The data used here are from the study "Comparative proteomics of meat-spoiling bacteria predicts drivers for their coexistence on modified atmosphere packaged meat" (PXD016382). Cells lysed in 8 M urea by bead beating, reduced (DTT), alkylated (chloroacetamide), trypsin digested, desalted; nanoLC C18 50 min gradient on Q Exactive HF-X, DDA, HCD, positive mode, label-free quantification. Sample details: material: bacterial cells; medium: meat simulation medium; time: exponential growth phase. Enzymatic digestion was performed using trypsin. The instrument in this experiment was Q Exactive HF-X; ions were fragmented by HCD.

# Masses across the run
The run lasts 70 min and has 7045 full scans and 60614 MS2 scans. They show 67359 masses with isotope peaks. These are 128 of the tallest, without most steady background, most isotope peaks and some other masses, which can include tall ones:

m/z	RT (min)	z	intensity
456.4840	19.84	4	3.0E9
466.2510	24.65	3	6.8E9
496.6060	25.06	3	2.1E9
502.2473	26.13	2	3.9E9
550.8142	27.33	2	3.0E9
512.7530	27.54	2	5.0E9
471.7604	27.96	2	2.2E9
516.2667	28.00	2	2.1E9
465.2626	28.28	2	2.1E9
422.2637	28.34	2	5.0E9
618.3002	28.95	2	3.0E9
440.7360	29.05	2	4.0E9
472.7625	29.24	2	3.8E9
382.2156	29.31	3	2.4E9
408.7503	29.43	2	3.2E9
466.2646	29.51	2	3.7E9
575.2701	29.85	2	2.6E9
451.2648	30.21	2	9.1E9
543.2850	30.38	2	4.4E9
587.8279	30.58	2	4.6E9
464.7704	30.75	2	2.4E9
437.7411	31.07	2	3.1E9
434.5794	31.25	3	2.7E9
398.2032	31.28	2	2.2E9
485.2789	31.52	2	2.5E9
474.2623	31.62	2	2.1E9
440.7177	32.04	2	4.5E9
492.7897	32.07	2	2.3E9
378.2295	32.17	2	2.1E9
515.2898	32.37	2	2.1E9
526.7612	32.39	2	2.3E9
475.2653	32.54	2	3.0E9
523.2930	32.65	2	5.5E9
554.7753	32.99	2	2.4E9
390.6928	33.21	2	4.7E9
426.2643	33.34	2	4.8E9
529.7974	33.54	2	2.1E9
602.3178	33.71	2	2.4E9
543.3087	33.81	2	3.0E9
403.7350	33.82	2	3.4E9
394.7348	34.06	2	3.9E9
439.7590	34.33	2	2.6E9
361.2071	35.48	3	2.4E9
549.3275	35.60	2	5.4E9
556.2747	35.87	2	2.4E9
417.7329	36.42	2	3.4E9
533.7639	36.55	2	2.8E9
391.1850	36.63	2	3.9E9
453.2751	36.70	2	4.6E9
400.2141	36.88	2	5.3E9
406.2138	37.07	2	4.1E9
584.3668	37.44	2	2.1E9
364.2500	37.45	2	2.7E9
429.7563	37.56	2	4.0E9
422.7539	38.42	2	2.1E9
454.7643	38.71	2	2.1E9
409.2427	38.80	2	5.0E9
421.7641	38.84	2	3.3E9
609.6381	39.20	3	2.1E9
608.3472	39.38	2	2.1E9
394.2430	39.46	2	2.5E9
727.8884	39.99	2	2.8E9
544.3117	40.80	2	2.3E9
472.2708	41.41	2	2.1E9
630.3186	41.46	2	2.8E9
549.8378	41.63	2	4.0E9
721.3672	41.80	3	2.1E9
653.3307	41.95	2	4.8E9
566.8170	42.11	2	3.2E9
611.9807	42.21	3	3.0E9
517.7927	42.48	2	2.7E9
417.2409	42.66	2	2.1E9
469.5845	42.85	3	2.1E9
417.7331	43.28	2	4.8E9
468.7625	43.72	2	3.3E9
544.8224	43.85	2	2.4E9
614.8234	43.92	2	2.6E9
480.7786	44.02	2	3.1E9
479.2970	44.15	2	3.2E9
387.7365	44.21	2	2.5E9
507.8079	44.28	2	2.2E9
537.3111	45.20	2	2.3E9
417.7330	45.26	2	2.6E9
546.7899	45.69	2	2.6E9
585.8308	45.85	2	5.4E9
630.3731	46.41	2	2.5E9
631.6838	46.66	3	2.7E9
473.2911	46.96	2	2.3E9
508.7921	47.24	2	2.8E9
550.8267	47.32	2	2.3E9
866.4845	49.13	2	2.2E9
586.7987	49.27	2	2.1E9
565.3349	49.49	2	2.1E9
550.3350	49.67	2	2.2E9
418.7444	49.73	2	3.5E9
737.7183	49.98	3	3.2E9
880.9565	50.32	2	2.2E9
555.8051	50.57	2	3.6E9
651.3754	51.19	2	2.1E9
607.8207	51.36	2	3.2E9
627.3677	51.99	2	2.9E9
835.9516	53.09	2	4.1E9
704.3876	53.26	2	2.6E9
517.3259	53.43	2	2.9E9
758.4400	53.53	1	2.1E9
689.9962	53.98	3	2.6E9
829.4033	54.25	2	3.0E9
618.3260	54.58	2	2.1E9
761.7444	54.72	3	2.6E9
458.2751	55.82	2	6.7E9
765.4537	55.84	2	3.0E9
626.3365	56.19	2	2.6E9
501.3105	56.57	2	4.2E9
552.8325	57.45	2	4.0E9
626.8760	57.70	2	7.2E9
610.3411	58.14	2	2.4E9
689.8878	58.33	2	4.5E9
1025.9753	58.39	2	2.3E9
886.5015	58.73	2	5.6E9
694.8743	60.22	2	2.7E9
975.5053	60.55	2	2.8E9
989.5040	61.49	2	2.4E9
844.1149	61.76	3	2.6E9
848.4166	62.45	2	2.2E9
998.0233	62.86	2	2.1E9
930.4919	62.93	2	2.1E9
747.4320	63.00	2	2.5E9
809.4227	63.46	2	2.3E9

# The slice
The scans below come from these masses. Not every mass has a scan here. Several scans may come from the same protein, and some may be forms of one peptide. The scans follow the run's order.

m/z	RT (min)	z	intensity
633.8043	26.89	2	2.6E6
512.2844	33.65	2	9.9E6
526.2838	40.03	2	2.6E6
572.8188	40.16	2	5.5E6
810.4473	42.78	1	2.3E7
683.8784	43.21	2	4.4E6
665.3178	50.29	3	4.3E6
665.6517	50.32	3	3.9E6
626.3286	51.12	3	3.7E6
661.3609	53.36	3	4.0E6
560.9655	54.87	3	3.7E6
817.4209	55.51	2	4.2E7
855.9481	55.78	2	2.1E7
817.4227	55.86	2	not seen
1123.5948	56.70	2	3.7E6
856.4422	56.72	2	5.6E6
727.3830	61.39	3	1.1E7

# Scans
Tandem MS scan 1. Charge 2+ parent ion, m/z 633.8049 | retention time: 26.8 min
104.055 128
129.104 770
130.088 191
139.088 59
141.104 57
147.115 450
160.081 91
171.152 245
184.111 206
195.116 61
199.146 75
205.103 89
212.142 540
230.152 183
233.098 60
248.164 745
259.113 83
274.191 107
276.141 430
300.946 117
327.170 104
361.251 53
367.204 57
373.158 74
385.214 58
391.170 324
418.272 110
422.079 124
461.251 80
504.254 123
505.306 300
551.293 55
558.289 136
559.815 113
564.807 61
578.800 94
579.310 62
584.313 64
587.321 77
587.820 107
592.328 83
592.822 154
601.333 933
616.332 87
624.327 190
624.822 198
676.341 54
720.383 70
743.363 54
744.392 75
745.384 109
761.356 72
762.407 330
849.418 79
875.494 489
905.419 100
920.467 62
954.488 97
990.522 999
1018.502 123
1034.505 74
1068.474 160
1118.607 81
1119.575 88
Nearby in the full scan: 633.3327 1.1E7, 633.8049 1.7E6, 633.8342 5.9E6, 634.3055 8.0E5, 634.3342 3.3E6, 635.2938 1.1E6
Rank 1: MTNAEM[Oxidation]ANIQK
Match confidence: 0.90
Matched peaks: y1-H2O = 129.10 | y1 = 147.12 | y1-NH3 = 130.09 | imm M = 104.06 | a2 = 205.10 | y7 = 849.42 | y9 = 1034.51 | y6 = 720.38 | y8 = 920.47 | b2 = 233.10

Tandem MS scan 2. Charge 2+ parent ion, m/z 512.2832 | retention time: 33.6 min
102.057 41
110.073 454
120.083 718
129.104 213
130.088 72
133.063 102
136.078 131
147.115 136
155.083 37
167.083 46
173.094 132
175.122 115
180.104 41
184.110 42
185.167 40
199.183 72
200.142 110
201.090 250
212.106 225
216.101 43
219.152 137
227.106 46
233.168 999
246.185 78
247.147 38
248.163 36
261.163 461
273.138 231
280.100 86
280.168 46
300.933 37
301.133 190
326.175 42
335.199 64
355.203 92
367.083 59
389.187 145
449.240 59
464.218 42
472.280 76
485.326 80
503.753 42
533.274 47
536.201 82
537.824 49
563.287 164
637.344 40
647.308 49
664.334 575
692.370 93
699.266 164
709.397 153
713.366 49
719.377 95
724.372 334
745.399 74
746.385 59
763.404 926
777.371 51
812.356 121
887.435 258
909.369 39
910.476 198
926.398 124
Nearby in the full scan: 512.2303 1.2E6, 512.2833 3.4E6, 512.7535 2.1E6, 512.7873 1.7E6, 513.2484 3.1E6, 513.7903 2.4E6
Rank 1: LFVTNNSTK
Match confidence: 0.99
Matched peaks: a2 = 233.17 | y7 = 763.40 | imm F = 120.08 | y6 = 664.33 | b2 = 261.16 | y5-H2O++ = 273.14 | y1-H2O = 129.10 | y8 = 910.48 | y5 = 563.29 | internal FV-CO = 219.15 | y1 = 147.12 | y7-H2O = 745.40 | y1-NH3 = 130.09 | y3 = 335.20 | y4 = 449.24 | y7-NH3 = 746.39 | y6-NH3 = 647.31 | internal TN = 216.10 | internal FV = 247.15 | y2 = 248.16

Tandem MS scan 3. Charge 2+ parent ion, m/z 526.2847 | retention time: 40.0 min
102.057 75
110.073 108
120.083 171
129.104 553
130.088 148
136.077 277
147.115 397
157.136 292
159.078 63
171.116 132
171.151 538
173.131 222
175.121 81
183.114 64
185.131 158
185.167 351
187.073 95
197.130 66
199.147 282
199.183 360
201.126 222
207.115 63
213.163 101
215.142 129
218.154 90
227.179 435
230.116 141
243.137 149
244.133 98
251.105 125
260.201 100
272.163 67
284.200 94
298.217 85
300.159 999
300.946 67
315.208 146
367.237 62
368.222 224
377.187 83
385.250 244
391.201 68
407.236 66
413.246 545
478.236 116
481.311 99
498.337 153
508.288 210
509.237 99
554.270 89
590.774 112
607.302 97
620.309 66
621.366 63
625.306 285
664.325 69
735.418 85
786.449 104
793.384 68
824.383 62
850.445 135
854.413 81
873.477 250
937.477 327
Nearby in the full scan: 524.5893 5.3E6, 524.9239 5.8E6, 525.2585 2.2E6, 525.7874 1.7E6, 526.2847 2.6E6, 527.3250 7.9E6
Rank 1: ISDNLTM[Oxidation]LK with an M+1 precursor
Match confidence: 0.99
Matched peaks: y1-H2O = 129.10 | y1 = 147.12 | y8 = 937.48 | y8-CH4SO = 873.48 | a2 = 173.13 | b2 = 201.13 | y4 = 508.29 | y1-NH3 = 130.09 | y7 = 850.45 | y7-CH4SO = 786.45 | y2 = 260.20 | y6 = 735.42 | y3 = 407.24 | b2-H2O = 183.11 | y5 = 621.37

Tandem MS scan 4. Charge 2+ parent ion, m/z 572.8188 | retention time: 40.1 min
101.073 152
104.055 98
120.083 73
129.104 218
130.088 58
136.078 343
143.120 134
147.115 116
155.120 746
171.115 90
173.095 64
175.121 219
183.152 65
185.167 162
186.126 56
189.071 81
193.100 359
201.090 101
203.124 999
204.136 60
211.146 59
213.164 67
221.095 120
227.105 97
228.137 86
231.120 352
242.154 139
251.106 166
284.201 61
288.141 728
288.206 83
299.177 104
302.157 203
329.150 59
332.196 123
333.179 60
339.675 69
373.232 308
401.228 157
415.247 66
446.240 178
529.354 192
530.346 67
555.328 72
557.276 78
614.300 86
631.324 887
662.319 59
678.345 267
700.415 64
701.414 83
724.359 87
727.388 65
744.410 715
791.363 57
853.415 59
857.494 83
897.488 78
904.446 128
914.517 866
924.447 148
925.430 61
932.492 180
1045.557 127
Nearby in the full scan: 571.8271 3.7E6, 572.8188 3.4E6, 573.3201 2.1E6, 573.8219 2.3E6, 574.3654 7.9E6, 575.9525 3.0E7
Rank 1: VMGLIGQNGAGK
Match confidence: 0.99
Matched peaks: a2 = 203.12 | y7 = 631.32 | y10 = 914.52 | b3 = 288.14 | y8 = 744.41 | b2 = 231.12 | a4 = 373.23 | y1-H2O = 129.10 | internal MGL = 302.16 | y5 = 446.24 | b4 = 401.23 | imm Q = 101.07 | internal GL-CO = 143.12 | y11 = 1045.56 | y4 = 332.20 | y1 = 147.12 | internal IGQ = 299.18 | imm M = 104.06 | internal GL = 171.12 | y7-NH3 = 614.30 | y9 = 857.49 | internal MG = 189.07 | y6-NH3 = 557.28 | y10-NH3 = 897.49 | y8-NH3 = 727.39 | internal GLI = 284.20 | y2 = 204.14 | y1-NH3 = 130.09 | y2-H2O = 186.13

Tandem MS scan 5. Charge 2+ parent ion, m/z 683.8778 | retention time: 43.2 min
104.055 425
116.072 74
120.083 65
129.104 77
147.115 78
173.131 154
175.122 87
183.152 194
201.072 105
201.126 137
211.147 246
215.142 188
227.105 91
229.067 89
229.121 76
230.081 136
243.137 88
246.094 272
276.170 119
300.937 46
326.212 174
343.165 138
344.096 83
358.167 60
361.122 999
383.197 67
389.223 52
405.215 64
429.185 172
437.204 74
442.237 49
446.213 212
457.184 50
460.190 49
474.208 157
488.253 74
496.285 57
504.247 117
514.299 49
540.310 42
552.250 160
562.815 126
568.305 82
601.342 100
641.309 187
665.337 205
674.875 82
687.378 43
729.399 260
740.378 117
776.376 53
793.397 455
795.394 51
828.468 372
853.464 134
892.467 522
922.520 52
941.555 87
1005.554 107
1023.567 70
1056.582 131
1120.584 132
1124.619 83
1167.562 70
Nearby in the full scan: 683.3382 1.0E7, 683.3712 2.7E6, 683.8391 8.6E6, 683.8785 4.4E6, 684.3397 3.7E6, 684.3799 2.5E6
Rank 1: ELTGLLVHN[Deamidated]GNAK
Match confidence: 0.98
Matched peaks: a2 = 215.14 | y6 = 641.31 | y2-NH3 = 201.13 | y8 = 853.46 | y11++ = 562.82 | y5 = 504.25 | y7 = 740.38 | b2 = 243.14 | y11 = 1124.62 | precursor-H2O++ = 674.88 | y1 = 147.12 | y1-H2O = 129.10 | y10 = 1023.57 | b4-H2O = 383.20 | b5-H2O = 496.29 | y4 = 389.22 | b5 = 514.30

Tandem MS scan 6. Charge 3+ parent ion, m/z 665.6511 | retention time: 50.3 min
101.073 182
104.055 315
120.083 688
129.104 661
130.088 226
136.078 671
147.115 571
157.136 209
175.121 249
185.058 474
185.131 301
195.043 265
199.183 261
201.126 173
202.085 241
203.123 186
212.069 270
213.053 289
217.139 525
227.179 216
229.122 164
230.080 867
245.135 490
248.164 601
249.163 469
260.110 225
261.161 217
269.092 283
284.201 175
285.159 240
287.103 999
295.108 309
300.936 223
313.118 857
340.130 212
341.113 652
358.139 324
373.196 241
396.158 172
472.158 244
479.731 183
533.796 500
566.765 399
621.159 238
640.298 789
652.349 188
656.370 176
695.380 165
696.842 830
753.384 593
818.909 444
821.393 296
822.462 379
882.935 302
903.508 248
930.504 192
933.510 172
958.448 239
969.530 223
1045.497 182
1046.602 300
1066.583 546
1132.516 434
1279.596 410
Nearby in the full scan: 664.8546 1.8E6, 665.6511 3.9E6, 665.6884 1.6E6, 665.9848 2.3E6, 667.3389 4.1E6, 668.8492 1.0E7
Rank 1: DNGAMIIFSSHDMNNVTK with an M+1 precursor
Match confidence: 0.99
Matched peaks: b3 = 287.10 | b2 = 230.08 | y12++ = 696.84 | y11++ = 640.30 | imm F = 120.08 | y1-H2O = 129.10 | b4-NH3 = 341.11 | y2 = 248.16 | y13++ = 753.38 | y1 = 147.12 | internal MI-CO = 217.14 | internal MI = 245.14 | y14++ = 818.91 | y10 = 1132.52 | y11 = 1279.60 | y10++ = 566.77 | b4 = 358.14 | imm M = 104.06 | y16++ = 882.94 | y7 = 821.39 | b2-NH3 = 213.05 | b3-H2O = 269.09 | b2-H2O = 212.07 | internal II-CO = 199.18 | b5-NH3 = 472.16 | a2 = 202.09 | internal GAMI = 373.20 | y8 = 958.45 | y1-NH3 = 130.09 | internal GAM = 260.11 | internal IF = 261.16 | internal II = 227.18 | b4-H2O = 340.13 | y8++ = 479.73 | y9 = 1045.50 | internal VT = 201.13

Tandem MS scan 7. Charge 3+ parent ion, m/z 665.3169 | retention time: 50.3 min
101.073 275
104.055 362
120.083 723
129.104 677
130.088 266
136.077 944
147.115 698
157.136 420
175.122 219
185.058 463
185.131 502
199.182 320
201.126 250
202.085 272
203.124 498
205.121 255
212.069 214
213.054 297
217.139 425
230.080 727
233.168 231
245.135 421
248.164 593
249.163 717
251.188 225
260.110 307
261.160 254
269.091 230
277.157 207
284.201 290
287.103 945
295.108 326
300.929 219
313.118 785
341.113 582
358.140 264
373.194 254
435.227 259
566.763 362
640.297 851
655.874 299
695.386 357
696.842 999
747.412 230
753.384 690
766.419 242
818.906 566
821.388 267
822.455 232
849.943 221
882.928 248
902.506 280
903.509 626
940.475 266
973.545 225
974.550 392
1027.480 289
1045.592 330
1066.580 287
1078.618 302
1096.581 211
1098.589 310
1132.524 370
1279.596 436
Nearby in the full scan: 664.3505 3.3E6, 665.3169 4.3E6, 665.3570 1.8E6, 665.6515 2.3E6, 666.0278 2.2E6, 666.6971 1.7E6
Rank 1: DNGAMIIFSSHDMNNVTK
Match confidence: 0.99
Matched peaks: y12++ = 696.84 | b3 = 287.10 | y11++ = 640.30 | b2 = 230.08 | imm F = 120.08 | y1 = 147.12 | y13++ = 753.38 | y1-H2O = 129.10 | y2 = 248.16 | b4-NH3 = 341.11 | y14++ = 818.91 | y11 = 1279.60 | internal MI-CO = 217.14 | internal MI = 245.14 | y10 = 1132.52 | y10++ = 566.76 | imm M = 104.06 | internal GAM = 260.11 | b2-NH3 = 213.05 | y9-H2O = 1027.48 | a2 = 202.09 | y7 = 821.39 | y1-NH3 = 130.09 | b4 = 358.14 | internal IFSS = 435.23 | internal GAMI = 373.19 | internal VT = 201.13 | y16++ = 882.93 | b3-H2O = 269.09 | b2-H2O = 212.07

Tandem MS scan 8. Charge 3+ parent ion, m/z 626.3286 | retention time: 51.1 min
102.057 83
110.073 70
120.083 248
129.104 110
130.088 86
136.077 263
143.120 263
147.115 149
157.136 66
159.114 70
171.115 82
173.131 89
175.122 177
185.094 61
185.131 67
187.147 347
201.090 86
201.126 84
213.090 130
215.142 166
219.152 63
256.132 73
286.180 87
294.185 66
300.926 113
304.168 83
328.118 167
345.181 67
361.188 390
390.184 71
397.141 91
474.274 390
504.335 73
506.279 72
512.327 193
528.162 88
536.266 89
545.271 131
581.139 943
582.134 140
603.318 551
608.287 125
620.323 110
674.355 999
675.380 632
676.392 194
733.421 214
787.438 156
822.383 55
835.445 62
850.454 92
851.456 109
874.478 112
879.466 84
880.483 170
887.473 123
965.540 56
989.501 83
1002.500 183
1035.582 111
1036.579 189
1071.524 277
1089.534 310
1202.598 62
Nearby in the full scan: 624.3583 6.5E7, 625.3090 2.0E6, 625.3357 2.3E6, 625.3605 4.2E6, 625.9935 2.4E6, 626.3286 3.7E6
Rank 1: LRLEYPDDSLAELGER with an M+1 precursor
Match confidence: 0.99
Matched peaks: y6 = 674.36 | y5 = 603.32 | y3 = 361.19 | y4 = 474.27 | b9 = 1089.53 | b9-H2O = 1071.52 | internal LG-CO = 143.12 | imm Y = 136.08 | b4 = 512.33 | b8 = 1002.50 | y1 = 175.12 | internal PDD = 328.12 | y7 = 787.44 | b9++ = 545.27 | internal PD = 213.09 | b7 = 887.47 | y8 = 874.48 | precursor-NH3+++ = 620.32 | internal SL-CO = 173.13 | b9-H2O++ = 536.27 | internal AE = 201.09 | internal SL = 201.13 | y2 = 304.17 | y9 = 989.50 | imm E = 102.06 | internal LG = 171.12 | internal LA = 185.13 | internal LA-CO = 157.14 | internal PD-CO = 185.09

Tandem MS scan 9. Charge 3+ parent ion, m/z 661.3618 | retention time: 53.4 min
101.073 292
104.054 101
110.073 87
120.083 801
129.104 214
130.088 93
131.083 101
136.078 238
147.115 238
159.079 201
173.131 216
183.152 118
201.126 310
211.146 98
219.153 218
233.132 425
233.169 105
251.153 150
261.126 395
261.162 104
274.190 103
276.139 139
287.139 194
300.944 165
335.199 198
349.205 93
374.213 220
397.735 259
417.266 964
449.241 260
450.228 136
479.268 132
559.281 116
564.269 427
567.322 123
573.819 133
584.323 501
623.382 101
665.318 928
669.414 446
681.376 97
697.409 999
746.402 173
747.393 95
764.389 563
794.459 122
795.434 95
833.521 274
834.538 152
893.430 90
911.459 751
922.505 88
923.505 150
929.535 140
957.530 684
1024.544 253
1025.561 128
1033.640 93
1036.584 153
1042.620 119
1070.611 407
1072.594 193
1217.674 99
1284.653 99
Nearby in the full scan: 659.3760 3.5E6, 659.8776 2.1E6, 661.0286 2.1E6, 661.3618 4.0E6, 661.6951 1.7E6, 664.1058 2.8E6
Rank 1: LRDAQIPYLFVTN[Deamidated]NSTK with an M+1 precursor
Match confidence: 0.55
Close rivals: LRDAQIPYLFVTNN[Deamidated]STK with an M+1 precursor 0.35
Matched peaks (best match): b6 = 697.41 | y6 = 665.32 | imm F = 120.08 | y8 = 911.46 | b8 = 957.53 | y7 = 764.39 | b5 = 584.32 | a6 = 669.41 | y5 = 564.27 | internal PY-CO = 233.13 | b9 = 1070.61 | internal PY = 261.13 | internal VT = 201.13 | imm Q = 101.07 | y4 = 449.24 | b7++ = 397.74 | y9 = 1024.54 | y1 = 147.12 | imm Y = 136.08 | internal IPY = 374.21 | internal VT-CO = 173.13 | y1-H2O = 129.10 | y3 = 335.20 | a8 = 929.54 | b8++ = 479.27 | b7 = 794.46 | a9 = 1042.62 | internal IP-CO = 183.15 | internal LF-CO = 233.17 | internal LF = 261.16 | y11 = 1284.65 | b10 = 1217.67 | internal IP = 211.15 | y1-NH3 = 130.09 | b6++ = 349.21

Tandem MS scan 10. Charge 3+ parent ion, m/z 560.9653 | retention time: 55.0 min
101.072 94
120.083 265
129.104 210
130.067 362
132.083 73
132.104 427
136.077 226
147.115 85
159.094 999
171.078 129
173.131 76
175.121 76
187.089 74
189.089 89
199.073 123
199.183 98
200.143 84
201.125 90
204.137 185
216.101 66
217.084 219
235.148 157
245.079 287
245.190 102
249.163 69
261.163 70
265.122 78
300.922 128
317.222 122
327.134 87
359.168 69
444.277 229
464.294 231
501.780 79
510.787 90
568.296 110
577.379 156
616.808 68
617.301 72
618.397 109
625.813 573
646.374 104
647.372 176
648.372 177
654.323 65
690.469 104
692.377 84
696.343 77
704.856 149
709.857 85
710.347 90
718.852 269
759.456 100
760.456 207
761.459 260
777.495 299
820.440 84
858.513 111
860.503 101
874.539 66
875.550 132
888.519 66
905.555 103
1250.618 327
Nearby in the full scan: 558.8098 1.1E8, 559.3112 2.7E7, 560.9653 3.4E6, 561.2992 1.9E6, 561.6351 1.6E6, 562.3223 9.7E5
Rank 1: KPTHEVQSLDDWII
Match confidence: 0.99
Matched peaks: imm W = 159.09 | b11++ = 625.81 | y1 = 132.10 | b11 = 1250.62 | b12++ = 718.85 | b10++ = 568.30 | y2 = 245.19 | imm Q = 101.07 | b12-NH3++ = 710.35 | b9++ = 510.79 | b12-H2O++ = 709.86 | b6 = 692.38 | b7 = 820.44 | b9-H2O++ = 501.78 | b11-NH3++ = 617.30 | b11-H2O++ = 616.81

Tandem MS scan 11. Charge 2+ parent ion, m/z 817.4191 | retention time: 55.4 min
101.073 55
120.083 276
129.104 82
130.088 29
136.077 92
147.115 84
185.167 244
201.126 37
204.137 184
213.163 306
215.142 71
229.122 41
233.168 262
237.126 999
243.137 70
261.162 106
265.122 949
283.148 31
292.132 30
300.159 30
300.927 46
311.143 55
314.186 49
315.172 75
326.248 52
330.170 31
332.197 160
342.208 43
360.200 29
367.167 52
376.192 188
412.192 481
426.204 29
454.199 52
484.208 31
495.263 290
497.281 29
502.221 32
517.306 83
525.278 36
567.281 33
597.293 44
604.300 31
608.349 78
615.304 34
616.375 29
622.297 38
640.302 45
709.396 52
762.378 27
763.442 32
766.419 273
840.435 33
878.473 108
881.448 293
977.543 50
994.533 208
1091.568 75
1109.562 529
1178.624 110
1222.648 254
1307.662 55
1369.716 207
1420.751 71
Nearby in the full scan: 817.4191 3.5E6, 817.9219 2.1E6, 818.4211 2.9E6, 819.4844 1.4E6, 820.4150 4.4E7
Rank 1: TYFIDLDGTIYQGK
Match confidence: 0.99
Matched peaks: a2 = 237.13 | b2 = 265.12 | y10 = 1109.56 | b3 = 412.19 | y8 = 881.45 | y4 = 495.26 | imm F = 120.08 | y7 = 766.42 | internal FI-CO = 233.17 | y11 = 1222.65 | y9 = 994.53 | y12 = 1369.72 | internal FID = 376.19 | y2 = 204.14 | y3 = 332.20 | internal FI = 261.16 | imm Y = 136.08 | y1 = 147.12 | y1-H2O = 129.10 | y5 = 608.35 | y3-NH3 = 315.17 | internal TI = 215.14 | internal YF = 311.14 | imm Q = 101.07 | y6 = 709.40 | y3-H2O = 314.19 | b5 = 640.30 | internal IDL = 342.21 | internal ID = 229.12 | b5-H2O = 622.30 | internal ID-CO = 201.13 | b4 = 525.28 | internal YF-CO = 283.15 | internal YQ = 292.13 | a4 = 497.28 | y1-NH3 = 130.09

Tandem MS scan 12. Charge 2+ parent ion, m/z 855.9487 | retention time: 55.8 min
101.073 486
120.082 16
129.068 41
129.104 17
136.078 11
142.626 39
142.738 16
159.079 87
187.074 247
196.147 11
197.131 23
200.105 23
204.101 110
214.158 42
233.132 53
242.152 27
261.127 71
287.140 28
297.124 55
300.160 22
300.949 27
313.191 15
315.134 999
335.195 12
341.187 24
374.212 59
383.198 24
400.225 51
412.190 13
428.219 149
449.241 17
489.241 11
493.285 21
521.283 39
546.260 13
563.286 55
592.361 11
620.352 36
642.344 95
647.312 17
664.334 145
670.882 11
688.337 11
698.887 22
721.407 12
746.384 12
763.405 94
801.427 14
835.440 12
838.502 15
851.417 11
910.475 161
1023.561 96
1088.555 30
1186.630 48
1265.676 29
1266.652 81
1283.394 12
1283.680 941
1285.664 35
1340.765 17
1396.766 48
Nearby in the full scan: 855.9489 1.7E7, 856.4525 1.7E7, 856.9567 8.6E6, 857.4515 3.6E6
Relative to scan 2, the neutral mass is about 687.33 Da heavier. Shared peaks include that scan's y3, y4, y5, y6, y7 and y8.
Rank 1: DAQIPYLFVTNNSTK
Match confidence: 0.99
Matched peaks: b3 = 315.13 | y11 = 1283.68 | imm Q = 101.07 | b2 = 187.07 | y8 = 910.48 | b4 = 428.22 | y6 = 664.33 | y9 = 1023.56 | y11++ = 642.34 | y7 = 763.41 | a2 = 159.08 | y11-NH3 = 1266.65 | internal PY = 261.13 | internal IPY = 374.21 | b3-H2O = 297.12 | y5 = 563.29 | internal PY-CO = 233.13 | a4 = 400.23 | y12 = 1396.77 | y10 = 1186.63 | internal QI-CO = 214.16 | internal PYLF = 521.28 | internal PYLFV = 620.35 | y11-H2O = 1265.68 | a3 = 287.14 | internal QI = 242.15 | internal AQ = 200.11 | y12++ = 698.89 | y1-H2O = 129.10 | y4 = 449.24 | y6-NH3 = 647.31 | imm F = 120.08 | internal AQI = 313.19 | b7 = 801.43 | y5-NH3 = 546.26 | y7-NH3 = 746.38 | y3 = 335.20 | b6 = 688.34 | imm Y = 136.08

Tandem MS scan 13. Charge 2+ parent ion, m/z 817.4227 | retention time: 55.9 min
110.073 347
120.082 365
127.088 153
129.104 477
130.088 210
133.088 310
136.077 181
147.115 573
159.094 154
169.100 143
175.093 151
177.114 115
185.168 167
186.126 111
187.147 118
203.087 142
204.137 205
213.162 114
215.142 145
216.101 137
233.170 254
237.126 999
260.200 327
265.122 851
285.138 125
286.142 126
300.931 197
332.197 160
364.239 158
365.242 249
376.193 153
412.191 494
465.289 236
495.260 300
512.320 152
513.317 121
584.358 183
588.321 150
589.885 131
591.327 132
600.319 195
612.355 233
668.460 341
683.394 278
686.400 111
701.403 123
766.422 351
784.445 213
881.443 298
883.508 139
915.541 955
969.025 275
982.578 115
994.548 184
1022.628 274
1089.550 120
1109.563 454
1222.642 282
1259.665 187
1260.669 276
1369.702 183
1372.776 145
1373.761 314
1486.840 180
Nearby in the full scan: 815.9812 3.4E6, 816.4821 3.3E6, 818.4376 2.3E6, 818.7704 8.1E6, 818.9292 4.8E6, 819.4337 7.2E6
The same precursor as scan 11 and at about the same time. Recurring here: that scan's y2, y3, y4, y7, y8, y10, y11 and y12.
Rank 1: TYFIDLDGTIYQGK
Match confidence: 0.99
Matched peaks: a2 = 237.13 | b2 = 265.12 | y1 = 147.12 | b3 = 412.19 | y1-H2O = 129.10 | y10 = 1109.56 | imm F = 120.08 | y7 = 766.42 | y4 = 495.26 | y8 = 881.44 | y11 = 1222.64 | y1-NH3 = 130.09 | y2 = 204.14 | y12 = 1369.70 | imm Y = 136.08 | y3 = 332.20 | internal FID = 376.19 | y5-NH3 = 591.33 | internal LDG = 286.14 | y2-H2O = 186.13

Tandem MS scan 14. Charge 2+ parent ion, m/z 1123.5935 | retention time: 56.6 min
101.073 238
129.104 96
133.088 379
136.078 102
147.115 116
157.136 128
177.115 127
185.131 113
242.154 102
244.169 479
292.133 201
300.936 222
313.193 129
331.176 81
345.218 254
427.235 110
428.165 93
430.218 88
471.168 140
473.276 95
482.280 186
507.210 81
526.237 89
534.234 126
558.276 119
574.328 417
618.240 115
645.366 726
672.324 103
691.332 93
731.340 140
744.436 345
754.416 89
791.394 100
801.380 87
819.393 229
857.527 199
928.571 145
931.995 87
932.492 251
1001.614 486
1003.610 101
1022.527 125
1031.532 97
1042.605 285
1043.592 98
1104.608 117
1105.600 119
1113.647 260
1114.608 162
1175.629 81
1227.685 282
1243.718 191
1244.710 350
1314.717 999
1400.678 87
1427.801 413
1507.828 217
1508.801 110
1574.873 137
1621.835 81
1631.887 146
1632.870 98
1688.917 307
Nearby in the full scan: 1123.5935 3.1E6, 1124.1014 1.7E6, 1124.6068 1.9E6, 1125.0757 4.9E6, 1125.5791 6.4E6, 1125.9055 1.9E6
Rank 1: ALQGGMGGFISNANALVATQTPK
Match confidence: 0.99
Matched peaks: y13 = 1314.72 | y6 = 645.37 | y2 = 244.17 | y5 = 574.33 | y14 = 1427.80 | y7 = 744.44 | y17 = 1688.92 | y10 = 1042.61 | y12 = 1227.69 | y11 = 1113.65 | y3 = 345.22 | imm Q = 101.07 | b9 = 819.39 | y8 = 857.53 | y16 = 1631.89 | y15 = 1574.87 | b3 = 313.19 | a2 = 157.14 | y21-H2O++ = 1022.53 | b6 = 558.28 | y1 = 147.12 | b2 = 185.13 | b5 = 427.24 | b8 = 672.32 | internal LQ = 242.15 | a9 = 791.39 | y21++ = 1031.53 | y1-H2O = 129.10 | y4 = 473.28 | b9-H2O = 801.38

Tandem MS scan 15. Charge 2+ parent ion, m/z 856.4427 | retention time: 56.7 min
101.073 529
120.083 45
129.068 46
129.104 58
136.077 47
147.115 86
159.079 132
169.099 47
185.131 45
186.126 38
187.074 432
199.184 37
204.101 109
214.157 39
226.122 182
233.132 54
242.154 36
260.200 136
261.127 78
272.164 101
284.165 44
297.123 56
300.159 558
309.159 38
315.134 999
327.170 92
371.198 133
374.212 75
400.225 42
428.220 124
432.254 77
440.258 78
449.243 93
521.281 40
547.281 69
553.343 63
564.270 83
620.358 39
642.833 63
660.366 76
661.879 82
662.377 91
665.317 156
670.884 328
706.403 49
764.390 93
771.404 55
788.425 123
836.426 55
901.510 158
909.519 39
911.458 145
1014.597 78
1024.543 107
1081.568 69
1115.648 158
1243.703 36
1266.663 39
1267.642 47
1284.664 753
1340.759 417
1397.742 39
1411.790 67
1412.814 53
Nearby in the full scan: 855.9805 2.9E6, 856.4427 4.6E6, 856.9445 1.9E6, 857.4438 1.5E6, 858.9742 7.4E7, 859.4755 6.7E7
Relative to scan 12, this peptide measures about 0.99 Da heavier. The peaks in common include that scan's b2, b3, b4 and y4. Shifted by that mass: that scan's y5 to 564.27, y6 to 665.32, y7 to 764.39, y8 to 911.46, y9 to 1024.54.
Rank 1: DAQIPYLFVTN[Deamidated]NSTK
Match confidence: 0.95
Matched peaks: b3 = 315.13 | y11 = 1284.66 | imm Q = 101.07 | b2 = 187.07 | y6 = 665.32 | y8 = 911.46 | a2 = 159.08 | b4 = 428.22 | y9 = 1024.54 | y7 = 764.39 | y4 = 449.24 | y1 = 147.12 | y5 = 564.27 | internal PY = 261.13 | internal IPY = 374.21 | y11++ = 642.83 | y1-H2O = 129.10 | b3-H2O = 297.12 | internal PY-CO = 233.13 | imm Y = 136.08 | y11-NH3 = 1267.64 | imm F = 120.08 | a4 = 400.23 | internal PYLF = 521.28 | internal QI-CO = 214.16 | y11-H2O = 1266.66 | y12 = 1397.74 | internal QI = 242.15

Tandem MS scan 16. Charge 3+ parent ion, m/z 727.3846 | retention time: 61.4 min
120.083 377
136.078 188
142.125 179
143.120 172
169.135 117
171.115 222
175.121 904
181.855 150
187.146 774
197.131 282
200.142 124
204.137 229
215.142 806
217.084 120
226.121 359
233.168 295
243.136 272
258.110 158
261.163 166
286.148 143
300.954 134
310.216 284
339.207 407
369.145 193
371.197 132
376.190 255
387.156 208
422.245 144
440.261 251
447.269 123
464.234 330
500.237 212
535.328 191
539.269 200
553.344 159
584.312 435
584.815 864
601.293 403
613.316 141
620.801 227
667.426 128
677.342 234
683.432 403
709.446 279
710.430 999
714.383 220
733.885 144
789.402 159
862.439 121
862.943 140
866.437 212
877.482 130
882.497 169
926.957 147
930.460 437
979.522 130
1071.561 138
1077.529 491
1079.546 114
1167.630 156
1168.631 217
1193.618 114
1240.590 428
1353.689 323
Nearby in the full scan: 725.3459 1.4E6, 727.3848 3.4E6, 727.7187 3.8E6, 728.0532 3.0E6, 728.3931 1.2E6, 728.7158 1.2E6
Rank 1: LTIEEQILYFSELHGMTR
Match confidence: 0.99
Matched peaks: y1 = 175.12 | b2 = 215.14 | a2 = 187.15 | y9 = 1077.53 | y8 = 930.46 | y10 = 1240.59 | y5 = 601.29 | imm F = 120.08 | y4 = 464.23 | y11 = 1353.69 | b3-H2O = 310.22 | b2-H2O = 197.13 | internal IE = 243.14 | y11++ = 677.34 | y10++ = 620.80 | y6 = 714.38 | internal EEQ = 387.16 | y9++ = 539.27 | internal EEQ-H2O = 369.15 | imm Y = 136.08 | y13-NH3++ = 789.40 | internal EQ = 258.11 | y15++ = 926.96 | y12++ = 733.89 | y14++ 13C = 862.94 | internal EQI = 371.20 | y14++ = 862.44 | internal SE = 217.08

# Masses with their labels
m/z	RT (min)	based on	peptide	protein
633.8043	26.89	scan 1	MTNAEM[Oxidation]ANIQK	whiA
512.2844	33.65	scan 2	LFVTNNSTK	Acid sugar phosphatase (A0A9Q3SYL3)
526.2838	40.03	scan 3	ISDNLTM[Oxidation]LK with an M+1 precursor	ABC transporter ATP-binding protein (A0ABS7V2U9)
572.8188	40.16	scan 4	VMGLIGQNGAGK	ABC transporter ATP-binding protein (A0ABS7V2U9)
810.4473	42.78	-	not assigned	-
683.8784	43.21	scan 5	ELTGLLVHN[Deamidated]GNAK	whiA
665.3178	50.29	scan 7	DNGAMIIFSSHDMNNVTK	ABC transporter ATP-binding protein (A0ABS7V2U9)
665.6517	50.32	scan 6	DNGAMIIFSSHDMNNVTK with an M+1 precursor	ABC transporter ATP-binding protein (A0ABS7V2U9)
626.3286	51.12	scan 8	LRLEYPDDSLAELGER with an M+1 precursor	whiA
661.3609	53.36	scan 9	LRDAQIPYLFVTN[Deamidated]NSTK with an M+1 precursor (uncertain)	Acid sugar phosphatase (A0A9Q3SYL3)
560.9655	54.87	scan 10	KPTHEVQSLDDWII	Acid sugar phosphatase (A0A9Q3SYL3)
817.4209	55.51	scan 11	TYFIDLDGTIYQGK	Acid sugar phosphatase (A0A9Q3SYL3)
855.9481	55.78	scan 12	DAQIPYLFVTNNSTK	Acid sugar phosphatase (A0A9Q3SYL3)
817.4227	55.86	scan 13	TYFIDLDGTIYQGK	Acid sugar phosphatase (A0A9Q3SYL3)
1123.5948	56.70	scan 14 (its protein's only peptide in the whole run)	ALQGGMGGFISNANALVATQTPK	MFS transporter (A0A9Q3SUL6) (rests on one peptide)
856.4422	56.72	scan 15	DAQIPYLFVTN[Deamidated]NSTK	Acid sugar phosphatase (A0A9Q3SYL3)
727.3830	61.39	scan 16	LTIEEQILYFSELHGMTR	ABC transporter ATP-binding protein (A0ABS7V2U9)

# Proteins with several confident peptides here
- Scans 1, 5 and 8: 3 peptides of Probable cell division protein WhiA (whiA, A0A9Q3SZA3). These scans cover residues 10-22, 221-231 and 266-281 of its 314 residues.
- Scans 2, 9, 10, 11, 12, 13 and 15: 5 peptides of Acid sugar phosphatase (C122C_1020, A0A9Q3SYL3). These scans cover residues 6-19, 32-48 and 244-257 of its 257 residues.
- Scans 3, 4, 6, 7 and 16: 4 peptides of ABC transporter ATP-binding protein (KIJ07_03330, A0ABS7V2U9). These scans cover residues 29-40, 86-103 and 177-203 of its 296 residues.